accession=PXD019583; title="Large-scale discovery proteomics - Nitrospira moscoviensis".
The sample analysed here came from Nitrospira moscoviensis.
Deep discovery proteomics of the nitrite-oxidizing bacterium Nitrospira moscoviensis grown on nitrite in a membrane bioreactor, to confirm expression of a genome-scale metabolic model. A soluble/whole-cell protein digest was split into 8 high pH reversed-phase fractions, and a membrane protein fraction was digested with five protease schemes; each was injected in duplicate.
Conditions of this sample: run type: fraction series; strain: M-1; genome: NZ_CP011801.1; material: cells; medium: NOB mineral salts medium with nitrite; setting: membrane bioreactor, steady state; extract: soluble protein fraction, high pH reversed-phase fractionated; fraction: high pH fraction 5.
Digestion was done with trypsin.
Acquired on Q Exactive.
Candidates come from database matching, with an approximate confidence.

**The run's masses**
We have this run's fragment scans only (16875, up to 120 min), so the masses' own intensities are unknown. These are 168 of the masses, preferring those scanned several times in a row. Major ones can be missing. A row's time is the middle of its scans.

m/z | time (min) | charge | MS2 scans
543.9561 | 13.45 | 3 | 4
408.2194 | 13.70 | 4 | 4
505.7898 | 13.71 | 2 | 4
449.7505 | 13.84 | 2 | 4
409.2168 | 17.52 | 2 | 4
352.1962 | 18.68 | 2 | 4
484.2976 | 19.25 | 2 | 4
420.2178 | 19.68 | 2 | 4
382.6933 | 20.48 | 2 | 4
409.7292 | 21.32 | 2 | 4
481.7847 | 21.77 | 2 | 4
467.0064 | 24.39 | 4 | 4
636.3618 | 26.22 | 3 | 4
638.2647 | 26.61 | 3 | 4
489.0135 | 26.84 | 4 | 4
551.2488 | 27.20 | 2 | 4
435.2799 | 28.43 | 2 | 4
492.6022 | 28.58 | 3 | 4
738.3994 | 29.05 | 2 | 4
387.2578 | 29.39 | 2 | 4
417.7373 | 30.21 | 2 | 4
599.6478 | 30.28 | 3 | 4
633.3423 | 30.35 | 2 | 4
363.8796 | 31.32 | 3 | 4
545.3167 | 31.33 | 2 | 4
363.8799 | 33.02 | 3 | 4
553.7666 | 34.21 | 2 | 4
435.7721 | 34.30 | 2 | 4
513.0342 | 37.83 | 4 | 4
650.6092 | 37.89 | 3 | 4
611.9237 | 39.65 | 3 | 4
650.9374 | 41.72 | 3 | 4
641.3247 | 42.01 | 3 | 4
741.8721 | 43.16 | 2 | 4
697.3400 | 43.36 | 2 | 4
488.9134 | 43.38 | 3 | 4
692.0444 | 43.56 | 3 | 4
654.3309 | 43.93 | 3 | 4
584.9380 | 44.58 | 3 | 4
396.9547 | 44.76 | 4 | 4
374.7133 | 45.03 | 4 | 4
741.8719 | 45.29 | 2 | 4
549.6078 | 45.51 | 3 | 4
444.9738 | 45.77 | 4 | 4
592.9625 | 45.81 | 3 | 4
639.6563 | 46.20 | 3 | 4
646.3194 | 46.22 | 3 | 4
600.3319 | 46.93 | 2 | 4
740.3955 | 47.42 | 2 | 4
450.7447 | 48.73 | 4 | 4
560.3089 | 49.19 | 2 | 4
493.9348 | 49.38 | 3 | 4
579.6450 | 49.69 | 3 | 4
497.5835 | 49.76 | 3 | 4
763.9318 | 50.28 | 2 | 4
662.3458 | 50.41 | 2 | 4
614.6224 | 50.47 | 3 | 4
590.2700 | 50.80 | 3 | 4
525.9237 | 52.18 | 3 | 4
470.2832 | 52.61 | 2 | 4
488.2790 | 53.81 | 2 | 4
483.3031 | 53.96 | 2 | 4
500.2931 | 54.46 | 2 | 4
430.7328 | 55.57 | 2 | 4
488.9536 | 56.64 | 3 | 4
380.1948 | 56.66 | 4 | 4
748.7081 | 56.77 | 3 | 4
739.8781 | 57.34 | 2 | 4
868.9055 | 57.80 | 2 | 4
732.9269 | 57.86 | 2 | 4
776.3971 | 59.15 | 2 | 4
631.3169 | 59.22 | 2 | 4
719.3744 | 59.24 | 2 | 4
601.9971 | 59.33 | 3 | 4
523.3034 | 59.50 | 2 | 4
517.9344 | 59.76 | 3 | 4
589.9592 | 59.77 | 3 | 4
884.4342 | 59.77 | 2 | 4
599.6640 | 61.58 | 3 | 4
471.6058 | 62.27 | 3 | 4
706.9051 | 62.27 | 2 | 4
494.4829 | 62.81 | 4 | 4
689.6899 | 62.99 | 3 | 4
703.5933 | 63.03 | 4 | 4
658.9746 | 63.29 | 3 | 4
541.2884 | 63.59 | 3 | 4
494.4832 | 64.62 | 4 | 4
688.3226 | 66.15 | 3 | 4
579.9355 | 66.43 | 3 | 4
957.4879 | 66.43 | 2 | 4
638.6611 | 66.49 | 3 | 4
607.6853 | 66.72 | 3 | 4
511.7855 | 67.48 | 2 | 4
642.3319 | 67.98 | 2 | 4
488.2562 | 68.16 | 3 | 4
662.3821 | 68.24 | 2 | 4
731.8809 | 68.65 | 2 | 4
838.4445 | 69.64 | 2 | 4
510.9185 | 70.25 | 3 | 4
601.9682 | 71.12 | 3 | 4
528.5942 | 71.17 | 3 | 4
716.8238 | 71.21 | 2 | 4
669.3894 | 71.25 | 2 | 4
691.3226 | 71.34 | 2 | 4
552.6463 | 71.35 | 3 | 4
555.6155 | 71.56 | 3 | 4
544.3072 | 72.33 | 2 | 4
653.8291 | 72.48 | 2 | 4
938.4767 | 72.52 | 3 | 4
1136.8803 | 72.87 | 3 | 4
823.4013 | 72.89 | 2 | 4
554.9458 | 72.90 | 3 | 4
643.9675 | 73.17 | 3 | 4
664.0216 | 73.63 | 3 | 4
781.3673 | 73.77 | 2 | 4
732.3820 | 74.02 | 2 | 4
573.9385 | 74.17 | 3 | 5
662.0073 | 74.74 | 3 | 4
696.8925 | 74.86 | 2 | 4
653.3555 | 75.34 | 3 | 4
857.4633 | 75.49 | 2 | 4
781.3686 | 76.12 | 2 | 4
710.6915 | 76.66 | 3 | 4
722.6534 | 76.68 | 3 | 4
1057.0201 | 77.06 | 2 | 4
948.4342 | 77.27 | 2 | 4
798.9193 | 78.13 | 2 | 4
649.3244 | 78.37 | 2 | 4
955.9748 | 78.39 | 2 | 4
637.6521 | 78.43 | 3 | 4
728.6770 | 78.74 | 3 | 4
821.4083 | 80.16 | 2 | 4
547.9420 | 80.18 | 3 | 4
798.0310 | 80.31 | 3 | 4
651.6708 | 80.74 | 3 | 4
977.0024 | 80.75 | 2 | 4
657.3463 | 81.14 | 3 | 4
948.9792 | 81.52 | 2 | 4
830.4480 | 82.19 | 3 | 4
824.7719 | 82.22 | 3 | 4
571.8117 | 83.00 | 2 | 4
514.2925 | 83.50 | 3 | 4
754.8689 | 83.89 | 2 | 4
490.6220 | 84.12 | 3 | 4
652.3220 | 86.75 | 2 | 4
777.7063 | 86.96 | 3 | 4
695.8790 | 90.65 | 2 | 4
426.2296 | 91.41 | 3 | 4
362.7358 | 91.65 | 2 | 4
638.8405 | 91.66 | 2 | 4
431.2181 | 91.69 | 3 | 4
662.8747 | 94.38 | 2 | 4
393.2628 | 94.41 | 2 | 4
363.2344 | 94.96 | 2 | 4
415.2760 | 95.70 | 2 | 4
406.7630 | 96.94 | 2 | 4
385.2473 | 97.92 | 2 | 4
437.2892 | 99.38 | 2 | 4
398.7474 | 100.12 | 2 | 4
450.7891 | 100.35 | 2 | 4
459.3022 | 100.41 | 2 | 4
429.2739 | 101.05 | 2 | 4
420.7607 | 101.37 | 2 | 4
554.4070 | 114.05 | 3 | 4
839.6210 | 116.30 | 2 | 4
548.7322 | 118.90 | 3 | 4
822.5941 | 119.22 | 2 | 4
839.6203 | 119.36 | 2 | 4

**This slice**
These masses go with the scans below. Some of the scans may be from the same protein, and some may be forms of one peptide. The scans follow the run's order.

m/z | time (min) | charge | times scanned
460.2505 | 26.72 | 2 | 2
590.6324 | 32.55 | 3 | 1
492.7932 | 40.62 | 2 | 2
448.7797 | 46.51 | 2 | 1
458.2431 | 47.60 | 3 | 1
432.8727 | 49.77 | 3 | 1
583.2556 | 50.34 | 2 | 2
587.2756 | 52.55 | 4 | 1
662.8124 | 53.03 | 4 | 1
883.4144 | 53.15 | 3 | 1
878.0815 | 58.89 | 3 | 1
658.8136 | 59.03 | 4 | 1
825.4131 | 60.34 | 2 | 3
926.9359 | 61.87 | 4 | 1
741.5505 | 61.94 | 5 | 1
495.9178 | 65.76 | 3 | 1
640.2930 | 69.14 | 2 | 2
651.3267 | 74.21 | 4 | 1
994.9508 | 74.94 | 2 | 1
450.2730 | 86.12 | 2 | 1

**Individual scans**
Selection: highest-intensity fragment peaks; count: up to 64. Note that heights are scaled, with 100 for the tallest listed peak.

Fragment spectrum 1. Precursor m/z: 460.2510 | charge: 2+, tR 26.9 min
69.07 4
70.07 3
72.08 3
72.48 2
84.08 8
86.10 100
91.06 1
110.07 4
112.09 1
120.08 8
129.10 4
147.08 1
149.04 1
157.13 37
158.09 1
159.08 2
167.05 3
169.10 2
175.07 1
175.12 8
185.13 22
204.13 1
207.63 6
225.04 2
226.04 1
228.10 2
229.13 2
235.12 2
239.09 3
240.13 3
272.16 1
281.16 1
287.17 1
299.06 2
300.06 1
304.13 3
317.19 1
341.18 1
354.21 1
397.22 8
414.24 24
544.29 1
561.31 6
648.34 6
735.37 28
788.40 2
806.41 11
Explained peaks: 175.12 -> y1+ +R, 317.19 -> y3+ +AA, 414.24 -> y4+ +P, 207.63 -> y4++, 561.31 -> y5+ +F, 281.16 -> y5++, 648.34 -> y6+ +S, 735.37 -> y7+ +S, 806.41 -> y8+ +A, 185.13 -> b2+ +IA, 272.16 -> b3+ +S, 158.09 -> y1-NH3+, 229.13 -> y2-NH3+, 397.22 -> y4-NH3+, 544.29 -> y5-NH3+, 788.40 -> y8-H2O+, 341.18 -> b4-H2O+, 157.13 -> a2+, 147.08 -> int. SS-CO, 159.08 -> int. AS, 169.10 -> int. PA, 175.07 -> int. SS, 240.13 -> int. PAA, 70.07 -> imm P, 86.10 -> imm L/I, 112.09 -> imm R-NH3, 120.08 -> imm F
Candidates, best first:
1. IASSFPAAR, very strong

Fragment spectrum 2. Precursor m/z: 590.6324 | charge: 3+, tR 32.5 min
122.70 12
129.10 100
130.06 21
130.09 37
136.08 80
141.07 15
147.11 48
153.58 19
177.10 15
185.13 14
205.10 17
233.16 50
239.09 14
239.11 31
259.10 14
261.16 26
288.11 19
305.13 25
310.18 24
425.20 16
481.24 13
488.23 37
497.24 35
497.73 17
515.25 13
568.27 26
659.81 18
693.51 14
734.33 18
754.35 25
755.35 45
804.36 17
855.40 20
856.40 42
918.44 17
Explained peaks: no ion series assigned
Candidates, best first: unassigned

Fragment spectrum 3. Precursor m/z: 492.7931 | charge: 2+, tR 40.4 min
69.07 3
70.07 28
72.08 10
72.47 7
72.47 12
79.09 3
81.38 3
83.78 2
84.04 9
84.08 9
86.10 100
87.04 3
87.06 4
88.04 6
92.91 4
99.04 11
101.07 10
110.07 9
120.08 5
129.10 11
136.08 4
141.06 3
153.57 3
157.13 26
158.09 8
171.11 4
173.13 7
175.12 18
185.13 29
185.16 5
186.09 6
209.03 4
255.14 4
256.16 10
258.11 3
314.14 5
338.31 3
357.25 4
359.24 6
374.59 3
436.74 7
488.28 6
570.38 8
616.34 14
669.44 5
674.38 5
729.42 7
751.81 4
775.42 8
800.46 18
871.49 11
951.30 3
Explained peaks: 175.12 -> y1+ +R, 359.24 -> y3+ +AL, 488.28 -> y4+ +E, 616.34 -> y5+ +Q, 729.42 -> y6+ +I, 800.46 -> y7+ +A, 871.49 -> y8+ +A, 185.13 -> b2+ +IA, 256.16 -> b3+ +A, 158.09 -> y1-NH3+, 157.13 -> a2+, 258.11 -> int. QE, 84.04 -> imm E-H2O, 86.10 -> imm L/I, 101.07 -> imm Q
Candidates, best first:
1. IAAIQEALR, very strong

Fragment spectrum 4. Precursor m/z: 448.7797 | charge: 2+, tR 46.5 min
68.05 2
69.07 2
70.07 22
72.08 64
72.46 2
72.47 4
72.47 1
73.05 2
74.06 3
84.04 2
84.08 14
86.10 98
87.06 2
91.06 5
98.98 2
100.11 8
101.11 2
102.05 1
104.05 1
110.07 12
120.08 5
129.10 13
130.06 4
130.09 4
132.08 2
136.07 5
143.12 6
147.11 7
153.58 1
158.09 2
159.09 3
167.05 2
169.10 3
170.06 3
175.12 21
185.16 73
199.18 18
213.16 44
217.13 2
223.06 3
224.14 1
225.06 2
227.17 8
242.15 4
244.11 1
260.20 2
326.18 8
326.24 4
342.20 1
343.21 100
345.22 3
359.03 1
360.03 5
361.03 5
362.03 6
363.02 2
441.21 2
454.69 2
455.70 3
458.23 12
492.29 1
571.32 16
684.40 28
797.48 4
Explained peaks: 175.12 -> y1+ +R, 343.21 -> y3+ +PA, 458.23 -> y4+ +D, 571.32 -> y5+ +L, 684.40 -> y6+ +L, 797.48 -> y7+ +L, 213.16 -> b2+ +VL, 326.24 -> b3+ +L, 158.09 -> y1-NH3+, 326.18 -> y3-NH3+, 441.21 -> y4-NH3+, 185.16 -> a2+, 169.10 -> int. PA, 199.18 -> int. LL-CO, 227.17 -> int. LL, 70.07 -> imm P, 72.08 -> imm V, 86.10 -> imm L/I
Candidates, best first:
1. VLLLDPAR, very strong

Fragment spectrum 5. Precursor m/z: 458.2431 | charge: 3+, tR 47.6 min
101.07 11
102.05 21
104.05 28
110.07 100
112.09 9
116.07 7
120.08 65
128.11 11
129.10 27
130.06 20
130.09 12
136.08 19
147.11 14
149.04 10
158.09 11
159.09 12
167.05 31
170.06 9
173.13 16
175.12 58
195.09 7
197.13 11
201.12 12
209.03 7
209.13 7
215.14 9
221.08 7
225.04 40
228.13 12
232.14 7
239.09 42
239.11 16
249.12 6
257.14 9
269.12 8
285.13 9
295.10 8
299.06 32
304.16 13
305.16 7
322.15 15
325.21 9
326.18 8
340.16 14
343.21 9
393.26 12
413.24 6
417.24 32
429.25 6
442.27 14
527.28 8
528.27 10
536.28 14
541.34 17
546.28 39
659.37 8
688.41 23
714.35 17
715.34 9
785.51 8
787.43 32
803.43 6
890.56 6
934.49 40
Explained peaks: 175.12 -> y1+ +R, 304.16 -> y2+ +E, 417.24 -> y3+ +L, 209.13 -> y3++, 546.28 -> y4+ +E, 659.37 -> y5+ +I, 787.43 -> y7+ +GA, 934.49 -> y8+ +F, 536.28 -> y9++ +H, 201.12 -> b2+ +VT, 714.35 -> b7+, 158.09 -> y1-NH3+, 528.27 -> y4-H2O+, 527.28 -> y9-H2O++, 173.13 -> a2+, 239.11 -> int. TH, 257.14 -> int. HF-CO, 285.13 -> int. HF, 322.15 -> int. TTH-H2O, 340.16 -> int. TTH, 102.05 -> imm E, 110.07 -> imm H, 112.09 -> imm R-NH3, 120.08 -> imm F
Candidates, best first:
1. VTTHFGAIELER, very strong

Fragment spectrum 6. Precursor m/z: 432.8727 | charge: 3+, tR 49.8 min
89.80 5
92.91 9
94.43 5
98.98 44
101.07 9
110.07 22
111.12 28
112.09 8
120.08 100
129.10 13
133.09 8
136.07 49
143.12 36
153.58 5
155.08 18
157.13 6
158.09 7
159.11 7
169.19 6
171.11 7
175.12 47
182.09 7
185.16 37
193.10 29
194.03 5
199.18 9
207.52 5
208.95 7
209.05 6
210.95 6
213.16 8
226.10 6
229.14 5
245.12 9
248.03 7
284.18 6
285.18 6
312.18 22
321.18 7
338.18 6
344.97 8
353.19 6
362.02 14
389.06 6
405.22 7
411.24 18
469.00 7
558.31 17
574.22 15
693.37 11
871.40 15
Explained peaks: 175.12 -> y1+ +R, 312.18 -> y2+ +H, 411.24 -> y3+ +V, 558.31 -> y4+ +F, 353.19 -> y5++ +F, 158.09 -> y1-NH3+, 182.09 -> b2-H2O+, 574.22 -> b6-H2O+, 101.07 -> a1+, 110.07 -> imm H, 112.09 -> imm R-NH3, 120.08 -> imm F, 136.07 -> imm Y
Candidates, best first:
1. QAGYGDFFVHR, very strong

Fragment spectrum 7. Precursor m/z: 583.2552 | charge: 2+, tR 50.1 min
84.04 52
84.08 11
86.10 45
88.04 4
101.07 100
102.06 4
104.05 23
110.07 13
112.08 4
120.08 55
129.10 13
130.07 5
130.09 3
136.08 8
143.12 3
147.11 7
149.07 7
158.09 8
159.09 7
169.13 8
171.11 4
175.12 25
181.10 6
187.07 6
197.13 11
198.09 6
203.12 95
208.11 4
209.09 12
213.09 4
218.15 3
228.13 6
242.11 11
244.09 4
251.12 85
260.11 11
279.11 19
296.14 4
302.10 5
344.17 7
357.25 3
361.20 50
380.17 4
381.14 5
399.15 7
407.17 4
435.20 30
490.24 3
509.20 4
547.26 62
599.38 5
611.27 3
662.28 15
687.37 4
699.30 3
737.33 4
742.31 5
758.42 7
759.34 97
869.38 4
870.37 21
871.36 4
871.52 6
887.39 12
Explained peaks: 175.12 -> y1+ +R, 361.20 -> y2+ +W, 490.24 -> y3+ +E, 547.26 -> y4+ +G, 662.28 -> y5+ +D, 759.34 -> y6+ +P, 380.17 -> y6++, 887.39 -> y7+ +Q, 279.11 -> b2+ +FM, 407.17 -> b3+ +Q, 158.09 -> y1-NH3+, 344.17 -> y2-NH3+, 742.31 -> y6-NH3+, 870.37 -> y7-NH3+, 435.20 -> y7-H2O++, 251.12 -> a2+, 187.07 -> int. GE, 213.09 -> int. PD, 260.11 -> int. MQ, 302.10 -> int. DGE, 399.15 -> int. PDGE, 84.04 -> imm E-H2O, 88.04 -> imm D, 101.07 -> imm Q, 102.06 -> imm E, 104.05 -> imm M, 120.08 -> imm F, 159.09 -> imm W
Candidates, best first:
1. FMQPDGEWR, very strong

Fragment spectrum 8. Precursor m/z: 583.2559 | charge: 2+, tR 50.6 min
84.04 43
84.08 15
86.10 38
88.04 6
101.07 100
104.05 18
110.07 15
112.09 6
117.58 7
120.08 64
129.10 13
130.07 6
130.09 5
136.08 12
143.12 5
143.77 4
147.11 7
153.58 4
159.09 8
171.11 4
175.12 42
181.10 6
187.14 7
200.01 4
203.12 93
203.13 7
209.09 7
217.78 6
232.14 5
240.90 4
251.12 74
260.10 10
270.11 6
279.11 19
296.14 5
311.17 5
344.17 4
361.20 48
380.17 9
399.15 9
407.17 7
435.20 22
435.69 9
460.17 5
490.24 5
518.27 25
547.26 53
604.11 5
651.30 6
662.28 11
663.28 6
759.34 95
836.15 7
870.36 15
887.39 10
The same precursor as scan 7 and at about the same time. Recurring here: that scan's y1+, y2+, y3+, y4+, y5+, y6+, y6++ and y7+.
Explained peaks: 175.12 -> y1+ +R, 361.20 -> y2+ +W, 490.24 -> y3+ +E, 547.26 -> y4+ +G, 662.28 -> y5+ +D, 759.34 -> y6+ +P, 380.17 -> y6++, 887.39 -> y7+ +Q, 279.11 -> b2+ +FM, 407.17 -> b3+ +Q, 344.17 -> y2-NH3+, 870.36 -> y7-NH3+, 435.20 -> y7-H2O++, 251.12 -> a2+, 260.10 -> int. MQ, 270.11 -> int. PDG, 399.15 -> int. PDGE, 84.04 -> imm E-H2O, 88.04 -> imm D, 101.07 -> imm Q, 104.05 -> imm M, 112.09 -> imm R-NH3, 120.08 -> imm F, 159.09 -> imm W
Candidates, best first:
1. FMQPDGEWR, very strong

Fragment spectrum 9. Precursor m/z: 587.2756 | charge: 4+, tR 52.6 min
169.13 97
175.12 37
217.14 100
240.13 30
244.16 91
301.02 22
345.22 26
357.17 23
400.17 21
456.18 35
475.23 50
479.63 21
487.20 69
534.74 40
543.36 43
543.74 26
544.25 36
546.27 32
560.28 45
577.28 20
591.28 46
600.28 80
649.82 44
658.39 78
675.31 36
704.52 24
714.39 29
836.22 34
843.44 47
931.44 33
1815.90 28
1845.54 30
Explained peaks: 244.16 -> y2+ +PK, 475.23 -> y4+ +AC[Carbamidomethyl], 546.27 -> y5+ +A, 675.31 -> y6+ +E, 487.20 -> b7++, 543.74 -> b8++ +L, 600.28 -> b9++ +L, 649.82 -> b10++ +V, 534.74 -> b8-H2O++, 591.28 -> b9-H2O++
Candidates, best first:
1. EC[Carbamidomethyl]NHRFELLVQGSTEAAC[Carbamidomethyl]PK, strong
Another precursor seems to contribute: IRELMAEEKDVVGLR, 3+, precursor 586.65. Ions: 175.12 -> y1+, 345.22 -> y3+, 543.36 -> y5+, 658.39 -> y6+, 714.39 -> b6+, 843.44 -> b7+

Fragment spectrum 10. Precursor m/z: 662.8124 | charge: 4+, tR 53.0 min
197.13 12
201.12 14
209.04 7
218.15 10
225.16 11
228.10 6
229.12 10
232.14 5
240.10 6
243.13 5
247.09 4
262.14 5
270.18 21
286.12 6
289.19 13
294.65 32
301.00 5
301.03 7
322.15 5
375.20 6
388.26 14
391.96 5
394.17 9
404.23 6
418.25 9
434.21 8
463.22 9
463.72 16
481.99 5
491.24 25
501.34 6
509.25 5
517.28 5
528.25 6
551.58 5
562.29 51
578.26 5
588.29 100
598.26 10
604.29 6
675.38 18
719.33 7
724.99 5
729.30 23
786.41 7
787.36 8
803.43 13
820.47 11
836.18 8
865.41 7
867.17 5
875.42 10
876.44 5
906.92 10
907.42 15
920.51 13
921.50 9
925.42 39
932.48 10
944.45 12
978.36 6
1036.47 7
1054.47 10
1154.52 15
Explained peaks: 232.14 -> y2+ +GR, 434.21 -> y4+ +MA, 491.24 -> y5+ +G, 588.29 -> y6+ +P, 294.65 -> y6++, 719.33 -> y7+ +M, 787.36 -> b14++, 865.41 -> b16++ +VG, 906.92 -> b17-H2O++, 907.42 -> b17-NH3++, 286.12 -> int. MPG
Candidates, best first:
1. AAM[Oxidation]QQLPAEHHVEDVGTVMPGMAGR, strong
Another precursor seems to contribute: AVVEPVMGFC[Carbamidomethyl]SK, 2+, precursor 662.32. Ions: 270.18 -> b3+, 394.17 -> y3+, 598.26 -> y5+, 729.30 -> y6+, 1054.47 -> y9+

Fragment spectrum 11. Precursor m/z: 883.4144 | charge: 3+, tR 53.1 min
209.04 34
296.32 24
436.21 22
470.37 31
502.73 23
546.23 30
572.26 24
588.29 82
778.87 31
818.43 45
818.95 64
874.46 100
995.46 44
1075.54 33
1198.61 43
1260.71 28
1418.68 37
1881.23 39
Explained peaks: 588.29 -> y6+, 1075.54 -> y11+, 1418.68 -> y14+ +VED, 995.46 -> y19++, 546.23 -> b5+, 572.26 -> int. PAEHH
Candidates, best first:
1. AAM[Oxidation]QQLPAEHHVEDVGTVMPGMAGR, weak

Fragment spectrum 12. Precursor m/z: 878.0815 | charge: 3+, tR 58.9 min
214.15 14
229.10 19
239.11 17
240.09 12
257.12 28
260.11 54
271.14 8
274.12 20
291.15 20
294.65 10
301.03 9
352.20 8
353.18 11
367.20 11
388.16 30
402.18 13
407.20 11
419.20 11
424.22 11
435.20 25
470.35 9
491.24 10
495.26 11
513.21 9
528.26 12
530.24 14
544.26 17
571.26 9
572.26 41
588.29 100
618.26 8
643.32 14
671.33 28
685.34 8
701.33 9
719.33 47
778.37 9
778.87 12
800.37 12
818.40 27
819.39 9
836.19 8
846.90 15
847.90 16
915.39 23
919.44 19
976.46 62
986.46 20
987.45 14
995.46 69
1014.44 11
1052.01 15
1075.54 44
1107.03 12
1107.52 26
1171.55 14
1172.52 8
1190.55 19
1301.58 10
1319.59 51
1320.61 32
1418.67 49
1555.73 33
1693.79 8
Against scan 10, the neutral mass is about 16.00 Da lighter. The peaks in common include scan 10's y5+, y6+, y6++ and y7+.
Explained peaks: 491.24 -> y5+, 588.29 -> y6+ +P, 294.65 -> y6++, 719.33 -> y7+ +M, 818.40 -> y8+ +V, 919.44 -> y9+ +T, 976.46 -> y10+ +G, 1075.54 -> y11+ +V, 1190.55 -> y12+ +D, 1319.59 -> y13+ +E, 1418.67 -> y14+ +V, 1555.73 -> y15+ +H, 778.37 -> y15++, 846.90 -> y16++ +H, 995.46 -> y19++ +PAE, 1052.01 -> y20++ +L, 274.12 -> b3+ +AAM, 402.18 -> b4+ +Q, 530.24 -> b5+ +Q, 643.32 -> b6+ +L, 571.26 -> y6-NH3+, 1301.58 -> y13-H2O+, 701.33 -> y14-NH3++, 986.46 -> y19-H2O++, 1107.03 -> y21-H2O++, 1107.52 -> y21-NH3++, 1171.55 -> y22-NH3++, 513.21 -> b5-NH3+, 229.10 -> int. MP, 257.12 -> int. QQ, 260.11 -> int. MQ, 388.16 -> int. MQQ, 435.20 -> int. PAEH, 572.26 -> int. PAEHH, 671.33 -> int. PAEHHV
Candidates, best first:
1. AAMQQLPAEHHVEDVGTVMPGMAGR, very strong

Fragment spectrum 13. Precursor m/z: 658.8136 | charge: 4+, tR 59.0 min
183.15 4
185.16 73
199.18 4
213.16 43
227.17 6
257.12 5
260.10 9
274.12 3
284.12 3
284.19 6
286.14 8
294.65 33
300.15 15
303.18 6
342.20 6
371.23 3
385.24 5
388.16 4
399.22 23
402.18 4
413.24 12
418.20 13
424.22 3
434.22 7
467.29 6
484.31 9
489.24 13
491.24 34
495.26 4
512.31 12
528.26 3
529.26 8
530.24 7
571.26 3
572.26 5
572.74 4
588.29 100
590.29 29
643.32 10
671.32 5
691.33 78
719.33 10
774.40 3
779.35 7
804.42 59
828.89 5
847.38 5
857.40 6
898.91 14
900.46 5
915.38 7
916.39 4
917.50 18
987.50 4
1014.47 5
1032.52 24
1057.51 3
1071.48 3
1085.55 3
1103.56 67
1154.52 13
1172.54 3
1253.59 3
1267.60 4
Same neutral mass as scan 12, at another charge and at about the same time. The peaks in common include that scan's b3+, b4+, b5+, b6+, y5+, y6+, y6++ and y7+.
Explained peaks: 303.18 -> y3+ +AGR, 434.22 -> y4+ +M, 491.24 -> y5+ +G, 588.29 -> y6+ +P, 294.65 -> y6++, 719.33 -> y7+ +M, 274.12 -> b3+ +AAM, 402.18 -> b4+ +Q, 530.24 -> b5+ +Q, 643.32 -> b6+ +L, 779.35 -> b14++, 828.89 -> b15++ +V, 857.40 -> b16++ +G, 571.26 -> y6-NH3+, 529.26 -> y11-H2O++, 1172.54 -> y12-H2O+, 898.91 -> b17-H2O++, 1014.47 -> b19-NH3++, 260.10 -> int. GMA, 388.16 -> int. MQQ, 671.32 -> int. PAEHHV
Candidates, best first:
1. AAMQQLPAEHHVEDVGTVMPGMAGR, very strong
Another precursor seems to contribute: LVADLITTAGADR, 2+, precursor 658.36. Ions: 213.16 -> b2+, 284.19 -> b3+, 399.22 -> b4+, 418.20 -> y4+, 489.24 -> y5+, 512.31 -> b5+, 590.29 -> y6+, 691.33 -> y7+, 804.42 -> y8+, 917.50 -> y9+, 1032.52 -> y10+, 1103.56 -> y11+

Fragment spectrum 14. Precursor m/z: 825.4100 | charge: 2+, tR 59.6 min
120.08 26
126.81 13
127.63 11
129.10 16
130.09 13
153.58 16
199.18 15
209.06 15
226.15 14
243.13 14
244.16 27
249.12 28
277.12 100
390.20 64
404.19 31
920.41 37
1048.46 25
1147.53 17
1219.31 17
Explained peaks: 244.16 -> y2+ +PK, 404.19 -> y3+ +C[Carbamidomethyl], 920.41 -> y9+, 1048.46 -> y10+ +Q, 1147.53 -> y11+ +V, 277.12 -> b2+ +FE, 390.20 -> b3+ +L, 129.10 -> y1-H2O+, 130.09 -> y1-NH3+, 226.15 -> y2-H2O+, 249.12 -> a2+, 243.13 -> int. EL, 120.08 -> imm F
Candidates, best first:
1. FELLVQGSTEAAC[Carbamidomethyl]PK, very strong

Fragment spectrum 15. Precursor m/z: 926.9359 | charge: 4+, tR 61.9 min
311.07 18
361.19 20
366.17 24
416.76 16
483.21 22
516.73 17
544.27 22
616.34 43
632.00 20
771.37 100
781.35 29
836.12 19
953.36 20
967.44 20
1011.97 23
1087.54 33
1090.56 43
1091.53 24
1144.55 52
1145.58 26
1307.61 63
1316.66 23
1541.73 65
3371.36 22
Explained peaks: 616.34 -> y6+, 1087.54 -> y11+, 544.27 -> y11++, 1144.55 -> y12+ +G, 1307.61 -> y13+ +Y, 1541.73 -> y15+ +PH, 771.37 -> y15++, 1011.97 -> y20++, 366.17 -> b3+ +IHD, 967.44 -> y19-H2O++
Candidates, best first:
1. IHDAGMTTSSAPIVAIDAHSADPHYGPSATDSSPIGR at M+2, weak

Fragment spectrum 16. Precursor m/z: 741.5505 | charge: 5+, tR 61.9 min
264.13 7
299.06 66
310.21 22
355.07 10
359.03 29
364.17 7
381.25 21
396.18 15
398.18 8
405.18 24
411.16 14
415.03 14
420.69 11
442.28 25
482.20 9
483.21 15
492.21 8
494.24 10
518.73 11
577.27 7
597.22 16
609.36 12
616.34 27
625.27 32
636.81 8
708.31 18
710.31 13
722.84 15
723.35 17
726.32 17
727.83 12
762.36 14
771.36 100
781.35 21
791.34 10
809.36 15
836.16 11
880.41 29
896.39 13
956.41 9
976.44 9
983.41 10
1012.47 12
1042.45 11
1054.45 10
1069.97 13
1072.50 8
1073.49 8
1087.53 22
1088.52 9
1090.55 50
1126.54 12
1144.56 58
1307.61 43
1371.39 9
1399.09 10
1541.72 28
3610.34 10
Explained peaks: 442.28 -> y4+, 616.34 -> y6+ +SS, 1087.53 -> y11+, 1144.56 -> y12+ +G, 1307.61 -> y13+ +Y, 722.84 -> y14++ +H, 1541.72 -> y15+ +P, 771.36 -> y15++, 976.44 -> y19++, 494.24 -> b5+, 625.27 -> b6+ +M, 726.32 -> b7+ +T, 1126.54 -> y12-H2O+, 762.36 -> y15-H2O++, 708.31 -> b7-H2O+, 809.36 -> b8-H2O+, 405.18 -> b8-H2O++, 896.39 -> b9-H2O+, 983.41 -> b10-H2O+, 492.21 -> b10-H2O++, 1054.45 -> b11-H2O+, 1072.50 -> b22-H2O++, 310.21 -> int. PIV, 381.25 -> int. APIV, 398.18 -> int. PHY, 411.16 -> int. DAHS, 609.36 -> int. PIVAID, 723.35 -> y14++ isotope
Candidates, best first:
1. IHDAGMTTSSAPIVAIDAHSADPHYGPSATDSSPIGR at M+1, strong

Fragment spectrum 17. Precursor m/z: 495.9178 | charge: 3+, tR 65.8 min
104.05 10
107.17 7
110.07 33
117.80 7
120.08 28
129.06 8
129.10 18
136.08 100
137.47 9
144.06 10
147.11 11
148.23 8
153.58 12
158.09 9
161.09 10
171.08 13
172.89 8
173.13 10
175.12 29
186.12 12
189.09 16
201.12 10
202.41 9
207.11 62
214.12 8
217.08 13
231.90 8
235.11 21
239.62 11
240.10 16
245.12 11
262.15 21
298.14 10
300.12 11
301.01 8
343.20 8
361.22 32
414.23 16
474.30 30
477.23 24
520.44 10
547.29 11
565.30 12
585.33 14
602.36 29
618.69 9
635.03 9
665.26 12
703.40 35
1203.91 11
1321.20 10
Explained peaks: 175.12 -> y1+ +R, 262.15 -> y2+ +S, 361.22 -> y3+ +V, 474.30 -> y4+ +L, 602.36 -> y5+ +Q, 703.40 -> y6+ +T, 235.11 -> b2+ +AY, 158.09 -> y1-NH3+, 245.12 -> y2-NH3+, 343.20 -> y3-H2O+, 585.33 -> y5-NH3+, 665.26 -> b6-H2O+, 207.11 -> a2+, 161.09 -> int. TS-CO, 171.08 -> int. TS-H2O, 173.13 -> int. VT-CO, 189.09 -> int. TS, 201.12 -> int. VT, 217.08 -> int. SE, 104.05 -> imm M, 136.08 -> imm Y
Candidates, best first:
1. AYTSEMVTQLVSR at M+1, very strong

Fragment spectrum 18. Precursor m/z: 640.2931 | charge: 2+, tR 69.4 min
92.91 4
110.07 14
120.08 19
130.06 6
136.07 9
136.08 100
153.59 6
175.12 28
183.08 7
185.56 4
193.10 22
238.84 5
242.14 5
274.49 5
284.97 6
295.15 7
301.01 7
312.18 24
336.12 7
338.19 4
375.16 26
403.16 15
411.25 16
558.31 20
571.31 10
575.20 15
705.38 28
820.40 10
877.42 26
Relative to scan 6, this peptide measures about 17.02 Da lighter. Shared peaks include that scan's y1+, y2+, y3+ and y4+.
Explained peaks: 175.12 -> y1+ +R, 312.18 -> y2+ +H, 411.25 -> y3+ +V, 558.31 -> y4+ +F, 705.38 -> y5+ +F, 820.40 -> y6+ +D, 877.42 -> y7+ +G, 183.08 -> b2+ +[Gln->pyro-Glu]-QA, 403.16 -> b4+ +GY, 575.20 -> b6+ +GD, 295.15 -> y2-NH3+, 375.16 -> a4+, 336.12 -> int. YGD, 110.07 -> imm H, 120.08 -> imm F, 136.08 -> imm Y
Candidates, best first:
1. [Gln->pyro-Glu]-QAGYGDFFVHR, very strong

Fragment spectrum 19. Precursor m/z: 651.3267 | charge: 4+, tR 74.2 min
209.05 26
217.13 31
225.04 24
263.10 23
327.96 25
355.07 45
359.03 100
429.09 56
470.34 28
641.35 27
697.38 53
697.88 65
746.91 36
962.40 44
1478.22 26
Explained peaks: 697.38 -> y13++, 746.91 -> y14++ +V, 962.40 -> b8+, 697.88 -> y13++ isotope
Candidates, best first:
1. MRPEAFDDFVGQDEIVGPGRPLR at M+1, weak

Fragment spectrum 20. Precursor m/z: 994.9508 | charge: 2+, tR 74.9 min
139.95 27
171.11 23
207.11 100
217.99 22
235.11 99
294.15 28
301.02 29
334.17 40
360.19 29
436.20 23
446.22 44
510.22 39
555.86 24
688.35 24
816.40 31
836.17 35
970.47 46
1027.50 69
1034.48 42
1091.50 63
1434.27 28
Explained peaks: 294.15 -> y2+ +M[Oxidation]K, 510.22 -> y4+ +SE, 1034.48 -> y9+, 1091.50 -> y10+ +G, 235.11 -> b2+ +AY, 446.22 -> y4-CH4SO+, 688.35 -> y6-CH4SO+, 1027.50 -> y10-CH4SO+, 207.11 -> a2+, 171.11 -> int. LG, 334.17 -> int. YLG
Candidates, best first:
1. AYLGYSGWGPGQLESEM[Oxidation]K, strong

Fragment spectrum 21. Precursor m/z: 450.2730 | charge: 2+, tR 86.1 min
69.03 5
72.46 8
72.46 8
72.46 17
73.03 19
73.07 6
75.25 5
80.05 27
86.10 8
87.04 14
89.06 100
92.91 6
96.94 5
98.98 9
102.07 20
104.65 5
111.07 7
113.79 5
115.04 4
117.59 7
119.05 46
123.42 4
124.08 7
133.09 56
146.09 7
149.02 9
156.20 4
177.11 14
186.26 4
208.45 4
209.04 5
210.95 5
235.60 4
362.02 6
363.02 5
Explained peaks: no ion series assigned
Candidates, best first: not identified

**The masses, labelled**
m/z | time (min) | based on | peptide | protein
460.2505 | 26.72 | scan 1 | IASSFPAAR | YCII-related domain-containing protein (A0A0K2G7F8)
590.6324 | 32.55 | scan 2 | not assigned | -
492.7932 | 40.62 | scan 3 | IAAIQEALR | Peptidase M24 (A0A0K2G6Q5)
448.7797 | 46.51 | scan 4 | VLLLDPAR | Peptidase M24 (A0A0K2G6Q5)
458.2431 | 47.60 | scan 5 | VTTHFGAIELER | Uncharacterized protein (A0A0K2G6C3)
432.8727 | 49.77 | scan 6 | QAGYGDFFVHR | Peptidase M24 (A0A0K2G6Q5)
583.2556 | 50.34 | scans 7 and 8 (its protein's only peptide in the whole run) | FMQPDGEWR | Uncharacterized protein (A0A0K2G937) (rests on one peptide)
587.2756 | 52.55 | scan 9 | EC[Carbamidomethyl]NHRFELLVQGSTEAAC[Carbamidomethyl]PK | Putative regulatory protein FmdB zinc ribbon domain-containing protein (A0A0K2GD51)
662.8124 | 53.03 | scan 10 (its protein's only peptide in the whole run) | AAM[Oxidation]QQLPAEHHVEDVGTVMPGMAGR | 2-dehydropantoate 2-reductase (A0A0K2GDD7) (rests on one peptide)
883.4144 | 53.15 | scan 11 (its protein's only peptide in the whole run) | AAM[Oxidation]QQLPAEHHVEDVGTVMPGMAGR (uncertain) | 2-dehydropantoate 2-reductase (A0A0K2GDD7), if the peptide is right (rests on one peptide)
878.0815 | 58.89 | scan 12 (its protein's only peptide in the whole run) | AAMQQLPAEHHVEDVGTVMPGMAGR | 2-dehydropantoate 2-reductase (A0A0K2GDD7) (rests on one peptide)
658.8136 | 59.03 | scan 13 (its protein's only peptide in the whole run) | AAMQQLPAEHHVEDVGTVMPGMAGR | 2-dehydropantoate 2-reductase (A0A0K2GDD7) (rests on one peptide)
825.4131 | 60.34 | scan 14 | FELLVQGSTEAAC[Carbamidomethyl]PK | Putative regulatory protein FmdB zinc ribbon domain-containing protein (A0A0K2GD51)
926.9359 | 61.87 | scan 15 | IHDAGMTTSSAPIVAIDAHSADPHYGPSATDSSPIGR at M+2 (uncertain) | Peptidase M24 (A0A0K2G6Q5), if the peptide is right
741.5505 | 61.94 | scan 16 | IHDAGMTTSSAPIVAIDAHSADPHYGPSATDSSPIGR at M+1 | Peptidase M24 (A0A0K2G6Q5)
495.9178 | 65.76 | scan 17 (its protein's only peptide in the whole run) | AYTSEMVTQLVSR at M+1 | Uncharacterized protein (A0A088N9J8) (rests on one peptide)
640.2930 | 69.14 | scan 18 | [Gln->pyro-Glu]-QAGYGDFFVHR | Peptidase M24 (A0A0K2G6Q5)
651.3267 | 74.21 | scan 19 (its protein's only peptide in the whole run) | MRPEAFDDFVGQDEIVGPGRPLR at M+1 (uncertain) | Replication-associated recombination protein A (A0A0K2GIL3), if the peptide is right (rests on one peptide)
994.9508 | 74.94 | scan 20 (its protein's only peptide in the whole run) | AYLGYSGWGPGQLESEM[Oxidation]K | UPF0301 protein NITMOv2_3594 (A0A0K2GGC1) (rests on one peptide)
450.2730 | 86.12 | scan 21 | not assigned | -

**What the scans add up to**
- Scans 3, 4, 6, 16 and 18: 4 peptides of Peptidase M24 (NITMOv2_0188, A0A0K2G6Q5). These scans cover residues 13-21, 44-51, 203-239 and 318-328 of its 403 residues. Scan 15 may belong here too.
- Scans 9 and 14: 2 peptides of Putative regulatory protein FmdB zinc ribbon domain-containing protein (NITMOv2_2379, A0A0K2GD51). These scans cover residues 10-29 of its 73 residues.